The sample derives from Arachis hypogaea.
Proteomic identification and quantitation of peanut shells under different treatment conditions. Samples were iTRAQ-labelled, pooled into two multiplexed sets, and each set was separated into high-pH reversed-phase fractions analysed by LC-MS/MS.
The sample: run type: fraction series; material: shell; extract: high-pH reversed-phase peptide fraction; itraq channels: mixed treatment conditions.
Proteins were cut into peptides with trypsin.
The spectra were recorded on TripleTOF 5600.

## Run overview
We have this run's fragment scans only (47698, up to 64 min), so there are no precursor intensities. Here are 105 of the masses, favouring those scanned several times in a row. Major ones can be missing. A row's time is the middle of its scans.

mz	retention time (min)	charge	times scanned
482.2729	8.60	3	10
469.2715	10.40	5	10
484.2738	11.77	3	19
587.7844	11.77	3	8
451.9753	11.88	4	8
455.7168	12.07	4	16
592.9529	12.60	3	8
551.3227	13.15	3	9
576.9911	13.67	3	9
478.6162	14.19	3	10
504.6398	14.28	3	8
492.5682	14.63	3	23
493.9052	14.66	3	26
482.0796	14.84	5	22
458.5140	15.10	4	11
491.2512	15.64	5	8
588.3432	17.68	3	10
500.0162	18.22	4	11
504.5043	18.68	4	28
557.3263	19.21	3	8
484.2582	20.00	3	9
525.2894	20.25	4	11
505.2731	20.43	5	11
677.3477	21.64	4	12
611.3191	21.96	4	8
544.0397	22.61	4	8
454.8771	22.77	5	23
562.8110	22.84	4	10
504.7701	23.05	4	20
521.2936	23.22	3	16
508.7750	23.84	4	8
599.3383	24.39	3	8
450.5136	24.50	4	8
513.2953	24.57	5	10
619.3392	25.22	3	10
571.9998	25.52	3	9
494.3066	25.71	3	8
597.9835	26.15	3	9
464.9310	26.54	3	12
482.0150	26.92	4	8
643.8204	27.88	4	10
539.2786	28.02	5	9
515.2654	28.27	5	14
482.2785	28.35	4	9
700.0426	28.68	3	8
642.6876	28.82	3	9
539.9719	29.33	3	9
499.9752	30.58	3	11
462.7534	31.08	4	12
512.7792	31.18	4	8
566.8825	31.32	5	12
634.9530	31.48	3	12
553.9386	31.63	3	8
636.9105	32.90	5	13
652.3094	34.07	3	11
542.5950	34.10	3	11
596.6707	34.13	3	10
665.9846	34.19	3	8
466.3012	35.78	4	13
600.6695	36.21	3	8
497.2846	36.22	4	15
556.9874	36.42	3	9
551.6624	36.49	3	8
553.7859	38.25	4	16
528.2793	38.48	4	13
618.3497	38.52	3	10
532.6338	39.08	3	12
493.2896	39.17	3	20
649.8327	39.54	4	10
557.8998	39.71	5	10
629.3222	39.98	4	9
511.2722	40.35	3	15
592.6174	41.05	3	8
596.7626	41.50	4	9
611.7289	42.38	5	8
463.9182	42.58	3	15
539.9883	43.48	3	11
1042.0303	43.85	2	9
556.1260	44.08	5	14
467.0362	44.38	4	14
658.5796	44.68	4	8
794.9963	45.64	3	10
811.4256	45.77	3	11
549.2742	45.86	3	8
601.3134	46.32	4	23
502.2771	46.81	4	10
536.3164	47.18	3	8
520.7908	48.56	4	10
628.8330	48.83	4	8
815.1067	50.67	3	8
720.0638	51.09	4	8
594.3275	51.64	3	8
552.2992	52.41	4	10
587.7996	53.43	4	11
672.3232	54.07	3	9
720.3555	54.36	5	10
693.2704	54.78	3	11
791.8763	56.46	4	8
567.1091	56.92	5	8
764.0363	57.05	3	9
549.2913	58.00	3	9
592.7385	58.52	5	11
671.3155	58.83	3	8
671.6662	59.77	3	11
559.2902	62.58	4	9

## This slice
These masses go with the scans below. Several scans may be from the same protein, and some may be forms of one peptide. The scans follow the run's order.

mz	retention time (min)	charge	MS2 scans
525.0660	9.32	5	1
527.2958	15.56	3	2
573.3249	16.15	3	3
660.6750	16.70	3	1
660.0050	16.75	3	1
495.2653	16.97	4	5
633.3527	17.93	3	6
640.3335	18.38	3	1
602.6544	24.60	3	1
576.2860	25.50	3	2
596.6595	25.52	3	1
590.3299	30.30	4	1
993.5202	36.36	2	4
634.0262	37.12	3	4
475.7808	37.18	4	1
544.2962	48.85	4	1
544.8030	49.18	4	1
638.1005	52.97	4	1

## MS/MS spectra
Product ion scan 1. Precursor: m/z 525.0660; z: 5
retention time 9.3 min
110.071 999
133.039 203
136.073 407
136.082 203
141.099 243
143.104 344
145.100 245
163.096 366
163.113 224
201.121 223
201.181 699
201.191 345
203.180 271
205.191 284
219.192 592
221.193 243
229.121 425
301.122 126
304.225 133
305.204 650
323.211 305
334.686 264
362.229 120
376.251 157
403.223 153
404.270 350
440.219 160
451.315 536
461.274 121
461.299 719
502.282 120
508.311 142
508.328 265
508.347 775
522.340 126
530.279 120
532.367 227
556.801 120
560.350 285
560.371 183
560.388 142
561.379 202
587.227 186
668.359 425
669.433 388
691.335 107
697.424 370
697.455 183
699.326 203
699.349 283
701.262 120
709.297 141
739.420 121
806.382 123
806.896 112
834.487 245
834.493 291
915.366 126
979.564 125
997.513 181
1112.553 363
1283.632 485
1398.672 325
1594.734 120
Candidate: (itraq8)-VGVHHYDGNNVDLGTAC(cam)GK(itraq8)
Posterior probability: 99%
Other candidates: none in contention
Ion assignments:
110.071: immonium H
133.039: immonium C(cam)
136.073: immonium Y
201.121: internal-DL-CO
229.121: internal-DL
301.122: internal-HY
334.686: y3^2
404.270: b1
440.219: y6-H2O^2
451.315: y1
461.299: b2
508.347: y2
532.367: a3
556.801: b7^2
560.371: b3
668.359: y3
669.433: a4
697.424: b4
699.349: b10^2
739.420: y4
806.382: b12^2
806.896: b12^2 13C
834.487: b5
979.564: b6-H2O
997.513: b6
1112.553: b7
1283.632: b9
1594.734: b12-NH3

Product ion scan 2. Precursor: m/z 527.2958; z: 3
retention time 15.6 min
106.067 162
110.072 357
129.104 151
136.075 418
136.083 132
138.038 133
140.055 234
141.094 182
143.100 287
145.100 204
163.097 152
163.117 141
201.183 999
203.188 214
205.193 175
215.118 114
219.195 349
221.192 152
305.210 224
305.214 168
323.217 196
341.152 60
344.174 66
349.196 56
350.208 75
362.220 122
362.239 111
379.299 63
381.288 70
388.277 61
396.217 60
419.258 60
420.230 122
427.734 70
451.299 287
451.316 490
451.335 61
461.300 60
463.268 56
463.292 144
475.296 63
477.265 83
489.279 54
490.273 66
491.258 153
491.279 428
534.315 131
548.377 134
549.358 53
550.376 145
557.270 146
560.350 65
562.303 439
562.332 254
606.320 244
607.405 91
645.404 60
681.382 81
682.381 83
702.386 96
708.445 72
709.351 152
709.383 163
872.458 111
Candidate: (itraq8)-GEAFYTGVK(itraq8)
Posterior probability: 99%
Other candidates: none in contention
Ion assignments:
136.075: immonium Y
305.210: intact tag
362.239: b1
427.734: y5-NH3^2
451.316: y1
463.292: a2
491.279: b2
534.315: a3
550.376: y2
562.303: b3
607.405: y3
681.382: a4
708.445: y4
709.383: b4
872.458: b5

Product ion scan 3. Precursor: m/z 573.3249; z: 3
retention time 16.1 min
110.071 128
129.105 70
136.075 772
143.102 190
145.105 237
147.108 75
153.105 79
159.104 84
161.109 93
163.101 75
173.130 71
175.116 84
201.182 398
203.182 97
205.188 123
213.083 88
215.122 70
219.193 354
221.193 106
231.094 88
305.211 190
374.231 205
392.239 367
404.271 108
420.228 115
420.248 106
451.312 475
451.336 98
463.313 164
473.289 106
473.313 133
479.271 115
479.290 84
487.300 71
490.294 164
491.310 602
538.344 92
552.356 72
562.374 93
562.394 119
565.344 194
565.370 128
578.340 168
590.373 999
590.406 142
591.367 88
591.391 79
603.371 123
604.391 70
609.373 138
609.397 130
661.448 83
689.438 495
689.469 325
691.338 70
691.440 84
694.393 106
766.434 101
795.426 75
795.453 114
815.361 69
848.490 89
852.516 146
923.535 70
Candidate: (itraq8)-SVVVYATENK(itraq8)
Posterior probability: 99%
Other candidates: none in contention
Ion assignments:
136.075: immonium Y
213.083: internal-TE-H2O
231.094: internal-TE
305.211: intact tag
392.239: b1
451.312: y1
463.313: a2
473.289: b2-H2O
491.310: b2
562.374: a3
590.373: b3
591.367: b3 13C
661.448: a4
689.438: b4
694.393: y3
923.535: b6

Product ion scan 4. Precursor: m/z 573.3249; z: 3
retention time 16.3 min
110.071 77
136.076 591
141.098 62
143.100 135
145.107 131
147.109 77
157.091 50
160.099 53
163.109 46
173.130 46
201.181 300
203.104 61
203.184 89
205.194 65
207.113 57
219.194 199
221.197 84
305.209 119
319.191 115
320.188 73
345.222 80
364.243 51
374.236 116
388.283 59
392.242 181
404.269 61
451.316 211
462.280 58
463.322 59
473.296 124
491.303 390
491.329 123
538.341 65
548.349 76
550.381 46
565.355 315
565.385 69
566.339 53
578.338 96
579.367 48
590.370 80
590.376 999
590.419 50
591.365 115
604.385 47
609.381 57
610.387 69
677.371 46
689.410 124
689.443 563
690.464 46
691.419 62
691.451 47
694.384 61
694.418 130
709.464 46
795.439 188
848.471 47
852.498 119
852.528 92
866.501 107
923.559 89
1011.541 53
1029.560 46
The same precursor as scan 3 and at about the same time. The peaks in common include that scan's b1, b2, b3, b4 and y1.
Candidate: (itraq8)-SVVVYATENK(itraq8)
Posterior probability: 99%
Other candidates: none in contention
Ion assignments:
136.076: immonium Y
305.209: intact tag
364.243: a1
392.242: b1
451.316: y1
463.322: a2
473.296: b2-H2O
491.303: b2
548.349: y2-NH3
565.355: y2
590.376: b3
677.371: y3-NH3
689.443: b4
694.418: y3
795.439: y4
848.471: y5-H2O
852.528: b5
866.501: y5
923.559: b6
1011.541: y6-H2O
1029.560: y6

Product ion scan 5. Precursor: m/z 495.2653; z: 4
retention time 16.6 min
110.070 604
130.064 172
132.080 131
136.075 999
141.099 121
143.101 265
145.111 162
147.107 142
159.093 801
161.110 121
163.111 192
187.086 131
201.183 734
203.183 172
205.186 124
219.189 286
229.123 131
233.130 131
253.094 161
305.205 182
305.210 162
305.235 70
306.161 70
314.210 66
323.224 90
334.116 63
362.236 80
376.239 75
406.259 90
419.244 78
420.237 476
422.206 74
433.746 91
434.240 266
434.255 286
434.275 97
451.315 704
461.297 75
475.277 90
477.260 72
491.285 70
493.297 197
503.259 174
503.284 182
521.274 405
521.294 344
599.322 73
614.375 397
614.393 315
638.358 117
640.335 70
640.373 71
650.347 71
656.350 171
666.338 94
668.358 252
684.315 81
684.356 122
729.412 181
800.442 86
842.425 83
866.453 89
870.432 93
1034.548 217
Candidate: (itraq8)-DTFIYPAHDYK(itraq8)
Posterior probability: 99%
Other candidates: none in contention
Ion assignments:
110.070: immonium H
136.075: immonium Y
305.210: intact tag
306.161: internal-PAH
420.237: b1
433.746: y4^2
434.275: y1-NH3
451.315: y1
493.297: a2
503.284: b2-H2O
521.274: internal-FIYP
521.294: b2
599.322: y7^2
614.375: y2
640.373: a3
650.347: b3-H2O
668.358: b3
729.412: y3
866.453: y4
1034.548: y6

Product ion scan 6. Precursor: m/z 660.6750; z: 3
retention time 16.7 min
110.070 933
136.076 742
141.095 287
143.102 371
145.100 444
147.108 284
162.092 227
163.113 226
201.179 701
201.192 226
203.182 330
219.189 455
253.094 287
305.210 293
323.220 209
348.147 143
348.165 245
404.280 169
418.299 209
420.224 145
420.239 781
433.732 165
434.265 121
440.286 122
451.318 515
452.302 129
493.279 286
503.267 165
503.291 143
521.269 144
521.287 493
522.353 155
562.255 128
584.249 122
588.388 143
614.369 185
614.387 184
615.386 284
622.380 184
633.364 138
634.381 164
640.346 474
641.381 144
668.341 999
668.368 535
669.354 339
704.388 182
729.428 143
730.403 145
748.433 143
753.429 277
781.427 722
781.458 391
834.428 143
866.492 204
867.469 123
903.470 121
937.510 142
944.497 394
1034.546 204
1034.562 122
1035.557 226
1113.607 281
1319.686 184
Candidate: (itraq8)-DTFIYPAHDYK(itraq8) isolated at M+2
Posterior probability: 99%
Other candidates: none in contention
Ion assignments:
110.070: immonium H
136.076: immonium Y
305.210: intact tag
420.239: b1
433.732: y4^2
451.318: y1
493.279: a2
503.267: b2-H2O
521.269: internal-FIYP
521.287: b2
584.249: internal-PAHDY
614.387: y2
615.386: y2 13C
640.346: a3
668.368: b3
729.428: y3
781.427: b4
866.492: y4
937.510: y5
944.497: b5
1034.562: y6
1035.557: y6 13C

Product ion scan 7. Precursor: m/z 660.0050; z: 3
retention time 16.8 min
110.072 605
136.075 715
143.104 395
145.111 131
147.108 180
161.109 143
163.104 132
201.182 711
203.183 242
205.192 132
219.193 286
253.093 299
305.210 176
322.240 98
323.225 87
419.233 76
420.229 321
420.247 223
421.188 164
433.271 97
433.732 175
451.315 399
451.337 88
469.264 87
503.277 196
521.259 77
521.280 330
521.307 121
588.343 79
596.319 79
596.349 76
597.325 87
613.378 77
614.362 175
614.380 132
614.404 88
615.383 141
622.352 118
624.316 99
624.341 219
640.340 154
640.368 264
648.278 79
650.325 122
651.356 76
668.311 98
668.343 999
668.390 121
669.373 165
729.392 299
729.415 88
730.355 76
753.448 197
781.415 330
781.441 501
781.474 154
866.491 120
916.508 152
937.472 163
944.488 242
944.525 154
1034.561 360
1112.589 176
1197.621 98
The same neutral mass as scan 5, in a different charge state and at about the same time. Shared peaks include scan 5's b1, b3, y1, y2, y3 and y6.
Candidate: (itraq8)-DTFIYPAHDYK(itraq8)
Posterior probability: 99%
Other candidates: none in contention
Ion assignments:
110.072: immonium H
136.075: immonium Y
253.093: internal-HD
305.210: intact tag
420.247: b1
421.188: internal-PAHD
433.732: y4^2
451.315: y1
469.264: y5^2
503.277: b2-H2O
521.280: b2
614.380: y2
640.368: a3
650.325: b3-H2O
668.343: b3
729.392: y9^2
729.415: y3
753.448: a4
781.441: b4
866.491: y4
916.508: a5
937.472: y5
944.488: b5
1034.561: y6
1112.589: b7
1197.621: y7

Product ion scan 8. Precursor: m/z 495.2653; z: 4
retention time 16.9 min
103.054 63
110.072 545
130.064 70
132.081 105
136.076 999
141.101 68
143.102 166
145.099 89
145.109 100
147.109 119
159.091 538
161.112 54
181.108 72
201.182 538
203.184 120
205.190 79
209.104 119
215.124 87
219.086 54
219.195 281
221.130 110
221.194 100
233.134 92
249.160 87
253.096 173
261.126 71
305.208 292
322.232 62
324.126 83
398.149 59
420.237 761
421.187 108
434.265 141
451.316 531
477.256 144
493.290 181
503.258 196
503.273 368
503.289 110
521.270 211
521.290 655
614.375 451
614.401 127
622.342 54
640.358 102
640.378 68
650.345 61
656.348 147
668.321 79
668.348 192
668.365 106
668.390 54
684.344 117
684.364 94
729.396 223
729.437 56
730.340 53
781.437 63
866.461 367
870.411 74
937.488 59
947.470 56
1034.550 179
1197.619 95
Same precursor as scan 5 and at about the same time. Shared peaks include scan 5's b1, b2, b3, y1, y2, y3, y4 and y6.
Candidate: (itraq8)-DTFIYPAHDYK(itraq8)
Posterior probability: 99%
Other candidates: none in contention
Ion assignments:
110.072: immonium H
136.076: immonium Y
181.108: internal-AH-CO
209.104: internal-AH
253.096: internal-HD
261.126: internal-YP
305.208: intact tag
324.126: internal-AHD
420.237: b1
421.187: internal-PAHD
451.316: y1
493.290: a2
503.273: b2-H2O
521.270: internal-FIYP
521.290: b2
614.375: y2
640.358: a3
650.345: b3-H2O
668.348: b3
729.396: y3
781.437: b4
866.461: y4
937.488: y5
1034.550: y6
1197.619: y7

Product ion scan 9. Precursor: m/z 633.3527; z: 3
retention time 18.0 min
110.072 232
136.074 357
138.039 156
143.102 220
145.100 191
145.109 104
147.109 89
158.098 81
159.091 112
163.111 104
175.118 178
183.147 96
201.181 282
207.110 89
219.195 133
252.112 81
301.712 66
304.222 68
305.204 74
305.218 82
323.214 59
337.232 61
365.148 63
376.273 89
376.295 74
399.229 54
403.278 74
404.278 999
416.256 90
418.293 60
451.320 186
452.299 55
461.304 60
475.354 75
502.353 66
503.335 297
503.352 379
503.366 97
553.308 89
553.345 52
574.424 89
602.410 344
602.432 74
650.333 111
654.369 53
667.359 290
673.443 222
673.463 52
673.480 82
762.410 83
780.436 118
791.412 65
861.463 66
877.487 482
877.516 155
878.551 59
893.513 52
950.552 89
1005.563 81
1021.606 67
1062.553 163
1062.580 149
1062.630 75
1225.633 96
Candidate: (itraq8)-VVVAYGGAPINHQLR
Posterior probability: 99%
Other candidates: none in contention
Ion assignments:
110.072: immonium H
136.074: immonium Y
158.098: y1-NH3
175.118: y1
376.295: a1
399.229: y3-NH3
404.278: b1
416.256: y3
475.354: a2
503.352: b2
553.308: y4
574.424: a3
602.410: b3
650.333: y5-NH3
667.359: y5
673.463: b4
780.436: y6
877.487: y7
893.513: b6
950.552: b7
1005.563: y9
1021.606: b8
1062.580: y10
1225.633: y11

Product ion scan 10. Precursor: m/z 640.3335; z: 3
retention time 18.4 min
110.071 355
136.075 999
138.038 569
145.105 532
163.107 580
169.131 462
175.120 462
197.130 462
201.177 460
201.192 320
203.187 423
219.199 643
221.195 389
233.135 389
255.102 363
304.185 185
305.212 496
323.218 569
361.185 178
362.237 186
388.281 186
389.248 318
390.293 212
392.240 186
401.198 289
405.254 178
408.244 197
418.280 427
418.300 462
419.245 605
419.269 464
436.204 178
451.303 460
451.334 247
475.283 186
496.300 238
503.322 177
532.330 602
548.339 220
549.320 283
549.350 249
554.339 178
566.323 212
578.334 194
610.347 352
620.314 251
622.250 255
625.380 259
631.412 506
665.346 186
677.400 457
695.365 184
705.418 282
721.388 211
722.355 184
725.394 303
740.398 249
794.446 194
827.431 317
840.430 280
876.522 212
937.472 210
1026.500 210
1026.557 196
Candidate: (itraq8)-NIVYVADTENHALR
Posterior probability: 99%
Other candidates: none in contention
Ion assignments:
110.071: immonium H
136.075: immonium Y
175.120: y1
305.212: intact tag
361.185: y6-H2O^2
419.245: b1
496.300: y4
532.330: b2
610.347: y5
631.412: b3
721.388: y6-H2O
722.355: y6-NH3
794.446: b4
840.430: y7
876.522: b5-NH3
937.472: y8-H2O
1026.500: y9

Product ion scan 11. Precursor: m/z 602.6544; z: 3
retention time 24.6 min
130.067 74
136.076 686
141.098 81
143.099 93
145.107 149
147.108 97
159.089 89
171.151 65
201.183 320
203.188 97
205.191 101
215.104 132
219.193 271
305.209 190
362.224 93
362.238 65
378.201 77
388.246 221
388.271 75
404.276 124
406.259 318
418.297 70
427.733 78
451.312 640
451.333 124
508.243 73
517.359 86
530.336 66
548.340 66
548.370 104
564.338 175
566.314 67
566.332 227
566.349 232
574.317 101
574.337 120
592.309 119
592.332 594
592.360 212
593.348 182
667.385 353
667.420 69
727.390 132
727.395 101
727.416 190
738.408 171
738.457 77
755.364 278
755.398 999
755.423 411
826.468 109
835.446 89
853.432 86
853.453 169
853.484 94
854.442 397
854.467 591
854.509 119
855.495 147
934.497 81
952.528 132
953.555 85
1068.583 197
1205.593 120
Candidate: (itraq8)-TWYVVDATDK(itraq8)
Posterior probability: 99%
Other candidates: none in contention
Ion assignments:
136.076: immonium Y
159.089: immonium W
215.104: internal-VD
305.209: intact tag
406.259: b1
451.312: y1
548.340: y2-H2O
564.338: a2
566.349: y2
574.337: b2-H2O
592.332: b2
667.385: y3
727.416: a3
738.408: y4
755.398: b3
826.468: a4
835.446: y5-H2O
853.453: y5
854.467: b4
934.497: y6-H2O
952.528: y6
953.555: b5
1068.583: b6

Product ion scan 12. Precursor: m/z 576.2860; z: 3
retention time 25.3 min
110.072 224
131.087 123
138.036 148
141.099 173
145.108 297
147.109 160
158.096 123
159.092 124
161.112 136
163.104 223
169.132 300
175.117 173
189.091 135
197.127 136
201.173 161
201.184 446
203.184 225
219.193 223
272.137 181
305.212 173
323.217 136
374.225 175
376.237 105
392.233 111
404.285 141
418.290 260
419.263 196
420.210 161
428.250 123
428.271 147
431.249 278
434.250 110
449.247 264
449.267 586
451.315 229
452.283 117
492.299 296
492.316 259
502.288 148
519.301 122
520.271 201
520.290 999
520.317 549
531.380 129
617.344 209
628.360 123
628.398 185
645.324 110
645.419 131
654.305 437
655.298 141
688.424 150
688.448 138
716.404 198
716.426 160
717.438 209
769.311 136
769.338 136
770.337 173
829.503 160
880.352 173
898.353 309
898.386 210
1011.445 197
Candidate: (itraq8)-SGAPVLEDSFMNR
Posterior probability: 99%
Other candidates: none in contention
Ion assignments:
158.096: y1-NH3
175.117: y1
272.137: y2-NH3
305.212: intact tag
392.233: b1
420.210: y3
431.249: b2-H2O
449.267: b2
492.316: a3
502.288: b3-H2O
520.317: b3
617.344: b4
654.305: y5
655.298: y5 13C
688.424: a5
716.426: b5
769.338: y6
829.503: b6
880.352: y7-H2O
898.386: y7
1011.445: y8

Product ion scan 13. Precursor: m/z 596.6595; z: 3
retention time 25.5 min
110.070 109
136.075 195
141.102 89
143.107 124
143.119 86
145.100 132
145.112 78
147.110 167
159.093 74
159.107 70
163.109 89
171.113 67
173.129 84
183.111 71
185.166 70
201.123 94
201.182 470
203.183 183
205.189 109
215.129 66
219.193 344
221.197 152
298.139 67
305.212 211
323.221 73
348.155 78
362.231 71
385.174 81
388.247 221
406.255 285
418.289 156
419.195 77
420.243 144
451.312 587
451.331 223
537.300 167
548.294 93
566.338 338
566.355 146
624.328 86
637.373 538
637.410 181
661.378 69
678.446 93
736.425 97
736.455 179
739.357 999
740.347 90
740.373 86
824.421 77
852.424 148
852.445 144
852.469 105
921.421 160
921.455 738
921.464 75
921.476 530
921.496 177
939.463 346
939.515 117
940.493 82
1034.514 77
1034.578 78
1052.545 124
Candidate: (itraq8)-TMSDLSIVADK(itraq8)
Posterior probability: 99%
Other candidates: none in contention
Ion assignments:
305.212: intact tag
406.255: b1
451.312: y1
537.300: b2
566.338: y2
624.328: b3
637.373: y3
736.455: y4
739.357: b4
740.373: b4 13C
852.445: b5
921.464: b6-H2O
939.463: b6
1052.545: b7

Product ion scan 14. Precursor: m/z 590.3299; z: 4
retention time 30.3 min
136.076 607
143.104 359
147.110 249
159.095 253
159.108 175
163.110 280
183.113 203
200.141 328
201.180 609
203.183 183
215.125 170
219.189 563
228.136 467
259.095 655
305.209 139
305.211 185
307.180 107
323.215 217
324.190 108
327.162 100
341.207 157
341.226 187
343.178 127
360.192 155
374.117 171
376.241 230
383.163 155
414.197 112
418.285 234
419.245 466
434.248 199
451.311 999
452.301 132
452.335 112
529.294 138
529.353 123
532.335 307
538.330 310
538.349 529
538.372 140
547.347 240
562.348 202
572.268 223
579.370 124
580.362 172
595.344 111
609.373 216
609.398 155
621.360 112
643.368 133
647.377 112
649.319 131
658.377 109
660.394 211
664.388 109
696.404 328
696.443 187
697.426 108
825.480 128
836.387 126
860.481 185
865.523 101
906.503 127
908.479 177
Candidate: no reliable match

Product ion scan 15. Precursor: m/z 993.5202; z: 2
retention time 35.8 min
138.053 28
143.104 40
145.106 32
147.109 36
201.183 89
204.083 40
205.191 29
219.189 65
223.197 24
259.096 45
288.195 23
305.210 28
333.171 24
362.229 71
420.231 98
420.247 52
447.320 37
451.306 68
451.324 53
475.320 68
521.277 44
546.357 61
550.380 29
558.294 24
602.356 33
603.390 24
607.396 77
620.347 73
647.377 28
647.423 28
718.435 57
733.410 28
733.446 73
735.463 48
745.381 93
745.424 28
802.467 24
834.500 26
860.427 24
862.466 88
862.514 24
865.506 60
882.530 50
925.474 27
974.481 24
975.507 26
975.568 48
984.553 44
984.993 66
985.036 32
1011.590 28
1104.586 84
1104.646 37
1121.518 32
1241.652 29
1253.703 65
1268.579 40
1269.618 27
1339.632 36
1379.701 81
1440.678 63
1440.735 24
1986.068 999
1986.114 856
Candidate: (itraq8)-GLATAFFNDNNASLAR
Posterior probability: 99%
Other candidates: none in contention
Ion assignments:
305.210: intact tag
362.229: b1
447.320: a2
475.320: b2
546.357: b3
647.423: b4
718.435: b5
745.381: y7
860.427: y8
865.506: b6
974.481: y9
984.553: precursor-H2O^2
984.993: precursor-NH3^2
1121.518: y10
1241.652: b9
1268.579: y11
1339.632: y12
1440.678: y13

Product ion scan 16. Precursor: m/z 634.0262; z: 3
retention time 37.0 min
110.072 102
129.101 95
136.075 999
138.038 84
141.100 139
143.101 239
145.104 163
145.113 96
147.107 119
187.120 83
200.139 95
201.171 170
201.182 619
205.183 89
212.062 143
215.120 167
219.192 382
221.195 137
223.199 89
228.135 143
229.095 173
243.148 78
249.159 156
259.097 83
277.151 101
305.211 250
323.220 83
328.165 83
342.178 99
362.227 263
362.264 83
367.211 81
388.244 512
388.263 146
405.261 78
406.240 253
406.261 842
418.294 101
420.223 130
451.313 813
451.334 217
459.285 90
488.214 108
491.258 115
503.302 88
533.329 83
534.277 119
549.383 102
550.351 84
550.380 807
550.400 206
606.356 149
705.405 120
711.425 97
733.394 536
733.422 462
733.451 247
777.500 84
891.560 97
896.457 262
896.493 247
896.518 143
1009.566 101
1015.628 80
Candidate: (itraq8)-TPMVYLNNIVK(itraq8)
Posterior probability: 99%
Other candidates: none in contention
Ion assignments:
136.075: immonium Y
305.211: intact tag
328.165: internal-PMV
342.178: internal-LNN
406.261: b1
451.313: y1
503.302: b2
550.380: y2
606.356: a3
733.422: b4
777.500: y4
891.560: y5
896.493: b5
1009.566: b6

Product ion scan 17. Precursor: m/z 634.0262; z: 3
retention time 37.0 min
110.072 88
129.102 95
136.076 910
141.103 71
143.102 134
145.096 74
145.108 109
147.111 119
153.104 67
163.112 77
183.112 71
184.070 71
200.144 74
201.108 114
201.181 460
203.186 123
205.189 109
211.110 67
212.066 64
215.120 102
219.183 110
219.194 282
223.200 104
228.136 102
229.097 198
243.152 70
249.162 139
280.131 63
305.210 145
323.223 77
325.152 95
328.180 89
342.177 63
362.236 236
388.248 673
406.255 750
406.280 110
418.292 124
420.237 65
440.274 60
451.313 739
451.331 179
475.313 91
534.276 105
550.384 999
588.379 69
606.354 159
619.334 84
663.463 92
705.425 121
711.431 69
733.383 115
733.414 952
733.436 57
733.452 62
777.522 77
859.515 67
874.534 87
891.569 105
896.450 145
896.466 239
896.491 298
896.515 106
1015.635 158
Same precursor as scan 16 and at about the same time. Recurring here: that scan's b1, b4, b5, y1, y2 and y5.
Candidate: (itraq8)-TPMVYLNNIVK(itraq8)
Posterior probability: 99%
Other candidates: none in contention
Ion assignments:
136.076: immonium Y
201.108: internal-PM-CO
228.136: internal-LN
229.097: internal-PM
305.210: intact tag
342.177: internal-LNN
406.255: b1
451.313: y1
475.313: a2
550.384: y2
606.354: a3
663.463: y3
705.425: a4
733.414: b4
777.522: y4
874.534: y5-NH3
891.569: y5
896.491: b5

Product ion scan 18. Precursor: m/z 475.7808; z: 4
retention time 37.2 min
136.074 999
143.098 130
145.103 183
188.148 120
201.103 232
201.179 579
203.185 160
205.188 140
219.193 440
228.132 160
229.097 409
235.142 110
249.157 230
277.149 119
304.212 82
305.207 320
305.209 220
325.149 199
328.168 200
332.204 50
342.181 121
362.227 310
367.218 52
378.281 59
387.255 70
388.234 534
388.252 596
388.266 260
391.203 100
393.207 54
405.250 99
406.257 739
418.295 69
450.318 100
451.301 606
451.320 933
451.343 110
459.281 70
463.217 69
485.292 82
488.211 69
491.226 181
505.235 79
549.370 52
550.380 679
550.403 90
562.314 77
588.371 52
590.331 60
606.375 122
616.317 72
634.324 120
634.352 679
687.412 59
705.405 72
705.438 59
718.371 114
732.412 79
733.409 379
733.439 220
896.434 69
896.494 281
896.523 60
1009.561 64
The same neutral mass as scan 16, at another charge and at about the same time. Shared peaks include scan 16's b1, b4, b5, b6, y1 and y2.
Candidate: (itraq8)-TPMVYLNNIVK(itraq8)
Posterior probability: 99%
Other candidates: none in contention
Ion assignments:
136.074: immonium Y
305.209: intact tag
328.168: internal-PMV
342.181: internal-LNN
406.257: b1
451.320: y1
485.292: b2-H2O
491.226: internal-PMVY
505.235: internal-YLNN
550.380: y2
606.375: a3
616.317: b3-H2O
634.352: b3
733.409: b4
896.494: b5
1009.561: b6

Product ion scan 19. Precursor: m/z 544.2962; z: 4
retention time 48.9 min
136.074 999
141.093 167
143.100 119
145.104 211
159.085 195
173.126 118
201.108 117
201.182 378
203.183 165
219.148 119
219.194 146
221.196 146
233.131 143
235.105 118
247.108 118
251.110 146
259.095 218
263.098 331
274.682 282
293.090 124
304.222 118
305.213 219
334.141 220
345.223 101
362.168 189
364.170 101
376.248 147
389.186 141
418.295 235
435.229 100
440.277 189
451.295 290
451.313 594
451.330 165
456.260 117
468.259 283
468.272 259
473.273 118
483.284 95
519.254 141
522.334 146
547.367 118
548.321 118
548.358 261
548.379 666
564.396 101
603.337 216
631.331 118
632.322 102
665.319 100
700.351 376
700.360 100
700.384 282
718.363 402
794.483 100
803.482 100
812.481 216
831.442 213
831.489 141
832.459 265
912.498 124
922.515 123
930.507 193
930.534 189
Candidate: (itraq8)-YYSLVFDAVYTPK(itraq8)
Posterior probability: 99%
Other candidates: none in contention
Ion assignments:
136.074: immonium Y
274.682: y2^2
305.213: intact tag
334.141: internal-FDA
362.168: internal-VFD
440.277: a1
451.313: y1
456.260: y5^2
468.272: b1
483.284: y6-NH3^2
548.379: y2
603.337: a2
631.331: b2
700.360: b3-H2O
718.363: b3
794.483: y4-H2O
812.481: y4
831.442: b4
912.498: b5-H2O
930.534: b5

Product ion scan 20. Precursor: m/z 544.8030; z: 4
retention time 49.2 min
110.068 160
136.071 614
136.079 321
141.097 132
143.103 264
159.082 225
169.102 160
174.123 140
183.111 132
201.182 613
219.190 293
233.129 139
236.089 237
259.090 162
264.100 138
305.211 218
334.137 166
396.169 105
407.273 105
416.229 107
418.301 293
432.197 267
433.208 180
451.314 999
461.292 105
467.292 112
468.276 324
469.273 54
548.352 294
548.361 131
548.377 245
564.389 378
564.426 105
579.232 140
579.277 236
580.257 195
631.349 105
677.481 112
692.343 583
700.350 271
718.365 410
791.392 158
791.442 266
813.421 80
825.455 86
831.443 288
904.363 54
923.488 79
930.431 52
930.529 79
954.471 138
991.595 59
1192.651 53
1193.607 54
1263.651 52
Candidate: (itraq8)-YYSLVFDAVYTPK(itraq8) isolated at M+2
Posterior probability: 99%
Other candidates: none in contention
Ion assignments:
305.211: intact tag
334.137: internal-FDA
433.208: internal-VFDA
451.314: y1
468.276: b1
469.273: b1 13C
548.377: y2
631.349: b2
700.350: b3-H2O
718.365: b3
813.421: b4-H2O
831.443: b4
930.529: b5
1192.651: b7
1263.651: b8

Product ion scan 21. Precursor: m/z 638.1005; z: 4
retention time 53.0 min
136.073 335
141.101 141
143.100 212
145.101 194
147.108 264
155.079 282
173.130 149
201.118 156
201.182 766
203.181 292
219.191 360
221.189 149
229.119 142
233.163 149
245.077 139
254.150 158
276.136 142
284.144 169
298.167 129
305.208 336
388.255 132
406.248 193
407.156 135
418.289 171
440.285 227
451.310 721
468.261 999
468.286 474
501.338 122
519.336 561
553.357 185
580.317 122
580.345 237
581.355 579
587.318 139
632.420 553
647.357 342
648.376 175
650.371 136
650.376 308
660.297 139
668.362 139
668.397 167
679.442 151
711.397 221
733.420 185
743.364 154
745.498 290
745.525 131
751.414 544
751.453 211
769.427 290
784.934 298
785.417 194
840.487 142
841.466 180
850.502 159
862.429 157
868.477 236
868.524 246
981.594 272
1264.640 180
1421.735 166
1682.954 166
Candidate: (itraq8)-YLSTVLFQSIREEVEK(itraq8)
Posterior probability: 99%
Other candidates: none in contention
Ion assignments:
136.073: immonium Y
305.208: intact tag
440.285: a1
451.310: y1
468.286: b1
553.357: a2
580.345: y2
581.355: b2
647.357: y8^2
650.376: b3-H2O
668.397: b3
679.442: y3
711.397: y9^2
751.414: b4-H2O
769.427: b4
784.934: y10^2
841.466: y11^2
850.502: b5-H2O
868.524: b5
981.594: b6
1421.735: y9

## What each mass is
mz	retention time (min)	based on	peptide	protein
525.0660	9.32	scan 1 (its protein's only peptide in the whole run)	(itraq8)-VGVHHYDGNNVDLGTAC(cam)GK(itraq8)	Ribosomal protein eL8/eL30/eS12/Gadd45 domain-containing protein (A0A445BY51) (rests on one peptide)
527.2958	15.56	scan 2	(itraq8)-GEAFYTGVK(itraq8)	Superoxide dismutase copper chaperone (A0A445ER89)
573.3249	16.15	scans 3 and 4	(itraq8)-SVVVYATENK(itraq8)	Superoxide dismutase copper chaperone (A0A445ER89)
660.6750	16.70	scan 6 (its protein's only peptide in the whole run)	(itraq8)-DTFIYPAHDYK(itraq8) isolated at M+2	persulfide dioxygenase (A0A445CHM7) (rests on one peptide)
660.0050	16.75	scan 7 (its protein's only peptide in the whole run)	(itraq8)-DTFIYPAHDYK(itraq8)	persulfide dioxygenase (A0A445CHM7) (rests on one peptide)
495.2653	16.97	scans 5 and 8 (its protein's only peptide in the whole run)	(itraq8)-DTFIYPAHDYK(itraq8)	persulfide dioxygenase (A0A445CHM7) (rests on one peptide)
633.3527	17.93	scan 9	(itraq8)-VVVAYGGAPINHQLR	RNA helicase (A0A445DKD8)
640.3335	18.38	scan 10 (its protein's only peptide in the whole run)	(itraq8)-NIVYVADTENHALR	Thioredoxin domain-containing protein (A0A445CN95) (rests on one peptide)
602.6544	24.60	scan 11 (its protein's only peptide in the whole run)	(itraq8)-TWYVVDATDK(itraq8)	Large ribosomal subunit protein uL13c (A0A444XEX7) (rests on one peptide)
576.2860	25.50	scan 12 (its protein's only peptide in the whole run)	(itraq8)-SGAPVLEDSFMNR	Uncharacterized protein (A0A445BRQ3) (rests on one peptide)
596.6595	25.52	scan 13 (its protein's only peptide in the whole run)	(itraq8)-TMSDLSIVADK(itraq8)	Enoyl reductase (ER) domain-containing protein (A0A445A8Q3) (rests on one peptide)
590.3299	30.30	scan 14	unlabelled	-
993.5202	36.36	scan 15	(itraq8)-GLATAFFNDNNASLAR	RNA helicase (A0A445DKD8)
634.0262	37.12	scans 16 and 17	(itraq8)-TPMVYLNNIVK(itraq8)	Cysteine synthase (A0A445DQT8)
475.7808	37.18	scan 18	(itraq8)-TPMVYLNNIVK(itraq8)	Cysteine synthase (A0A445DQT8)
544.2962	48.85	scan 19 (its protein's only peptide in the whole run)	(itraq8)-YYSLVFDAVYTPK(itraq8)	Uncharacterized protein (A0A445DRF1) (rests on one peptide)
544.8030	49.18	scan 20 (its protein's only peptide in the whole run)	(itraq8)-YYSLVFDAVYTPK(itraq8) isolated at M+2	Uncharacterized protein (A0A445DRF1) (rests on one peptide)
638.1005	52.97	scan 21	(itraq8)-YLSTVLFQSIREEVEK(itraq8)	Cysteine synthase (A0A445DQT8)

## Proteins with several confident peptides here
- Scans 2, 3 and 4: 2 peptides of Superoxide dismutase copper chaperone (Ahy_A01g002728, A0A445ER89). These scans cover residues 247-255 and 267-276 of its 320 residues.
- Scans 9 and 15: 2 peptides of RNA helicase (Ahy_A04g021429, A0A445DKD8). These scans cover residues 261-275 and 509-524 of its 605 residues.
- Scans 16, 17, 18 and 21: 2 peptides of Cysteine synthase (Ahy_A03g011429, A0A445DQT8). These scans cover residues 102-112 and 388-403 of its 408 residues.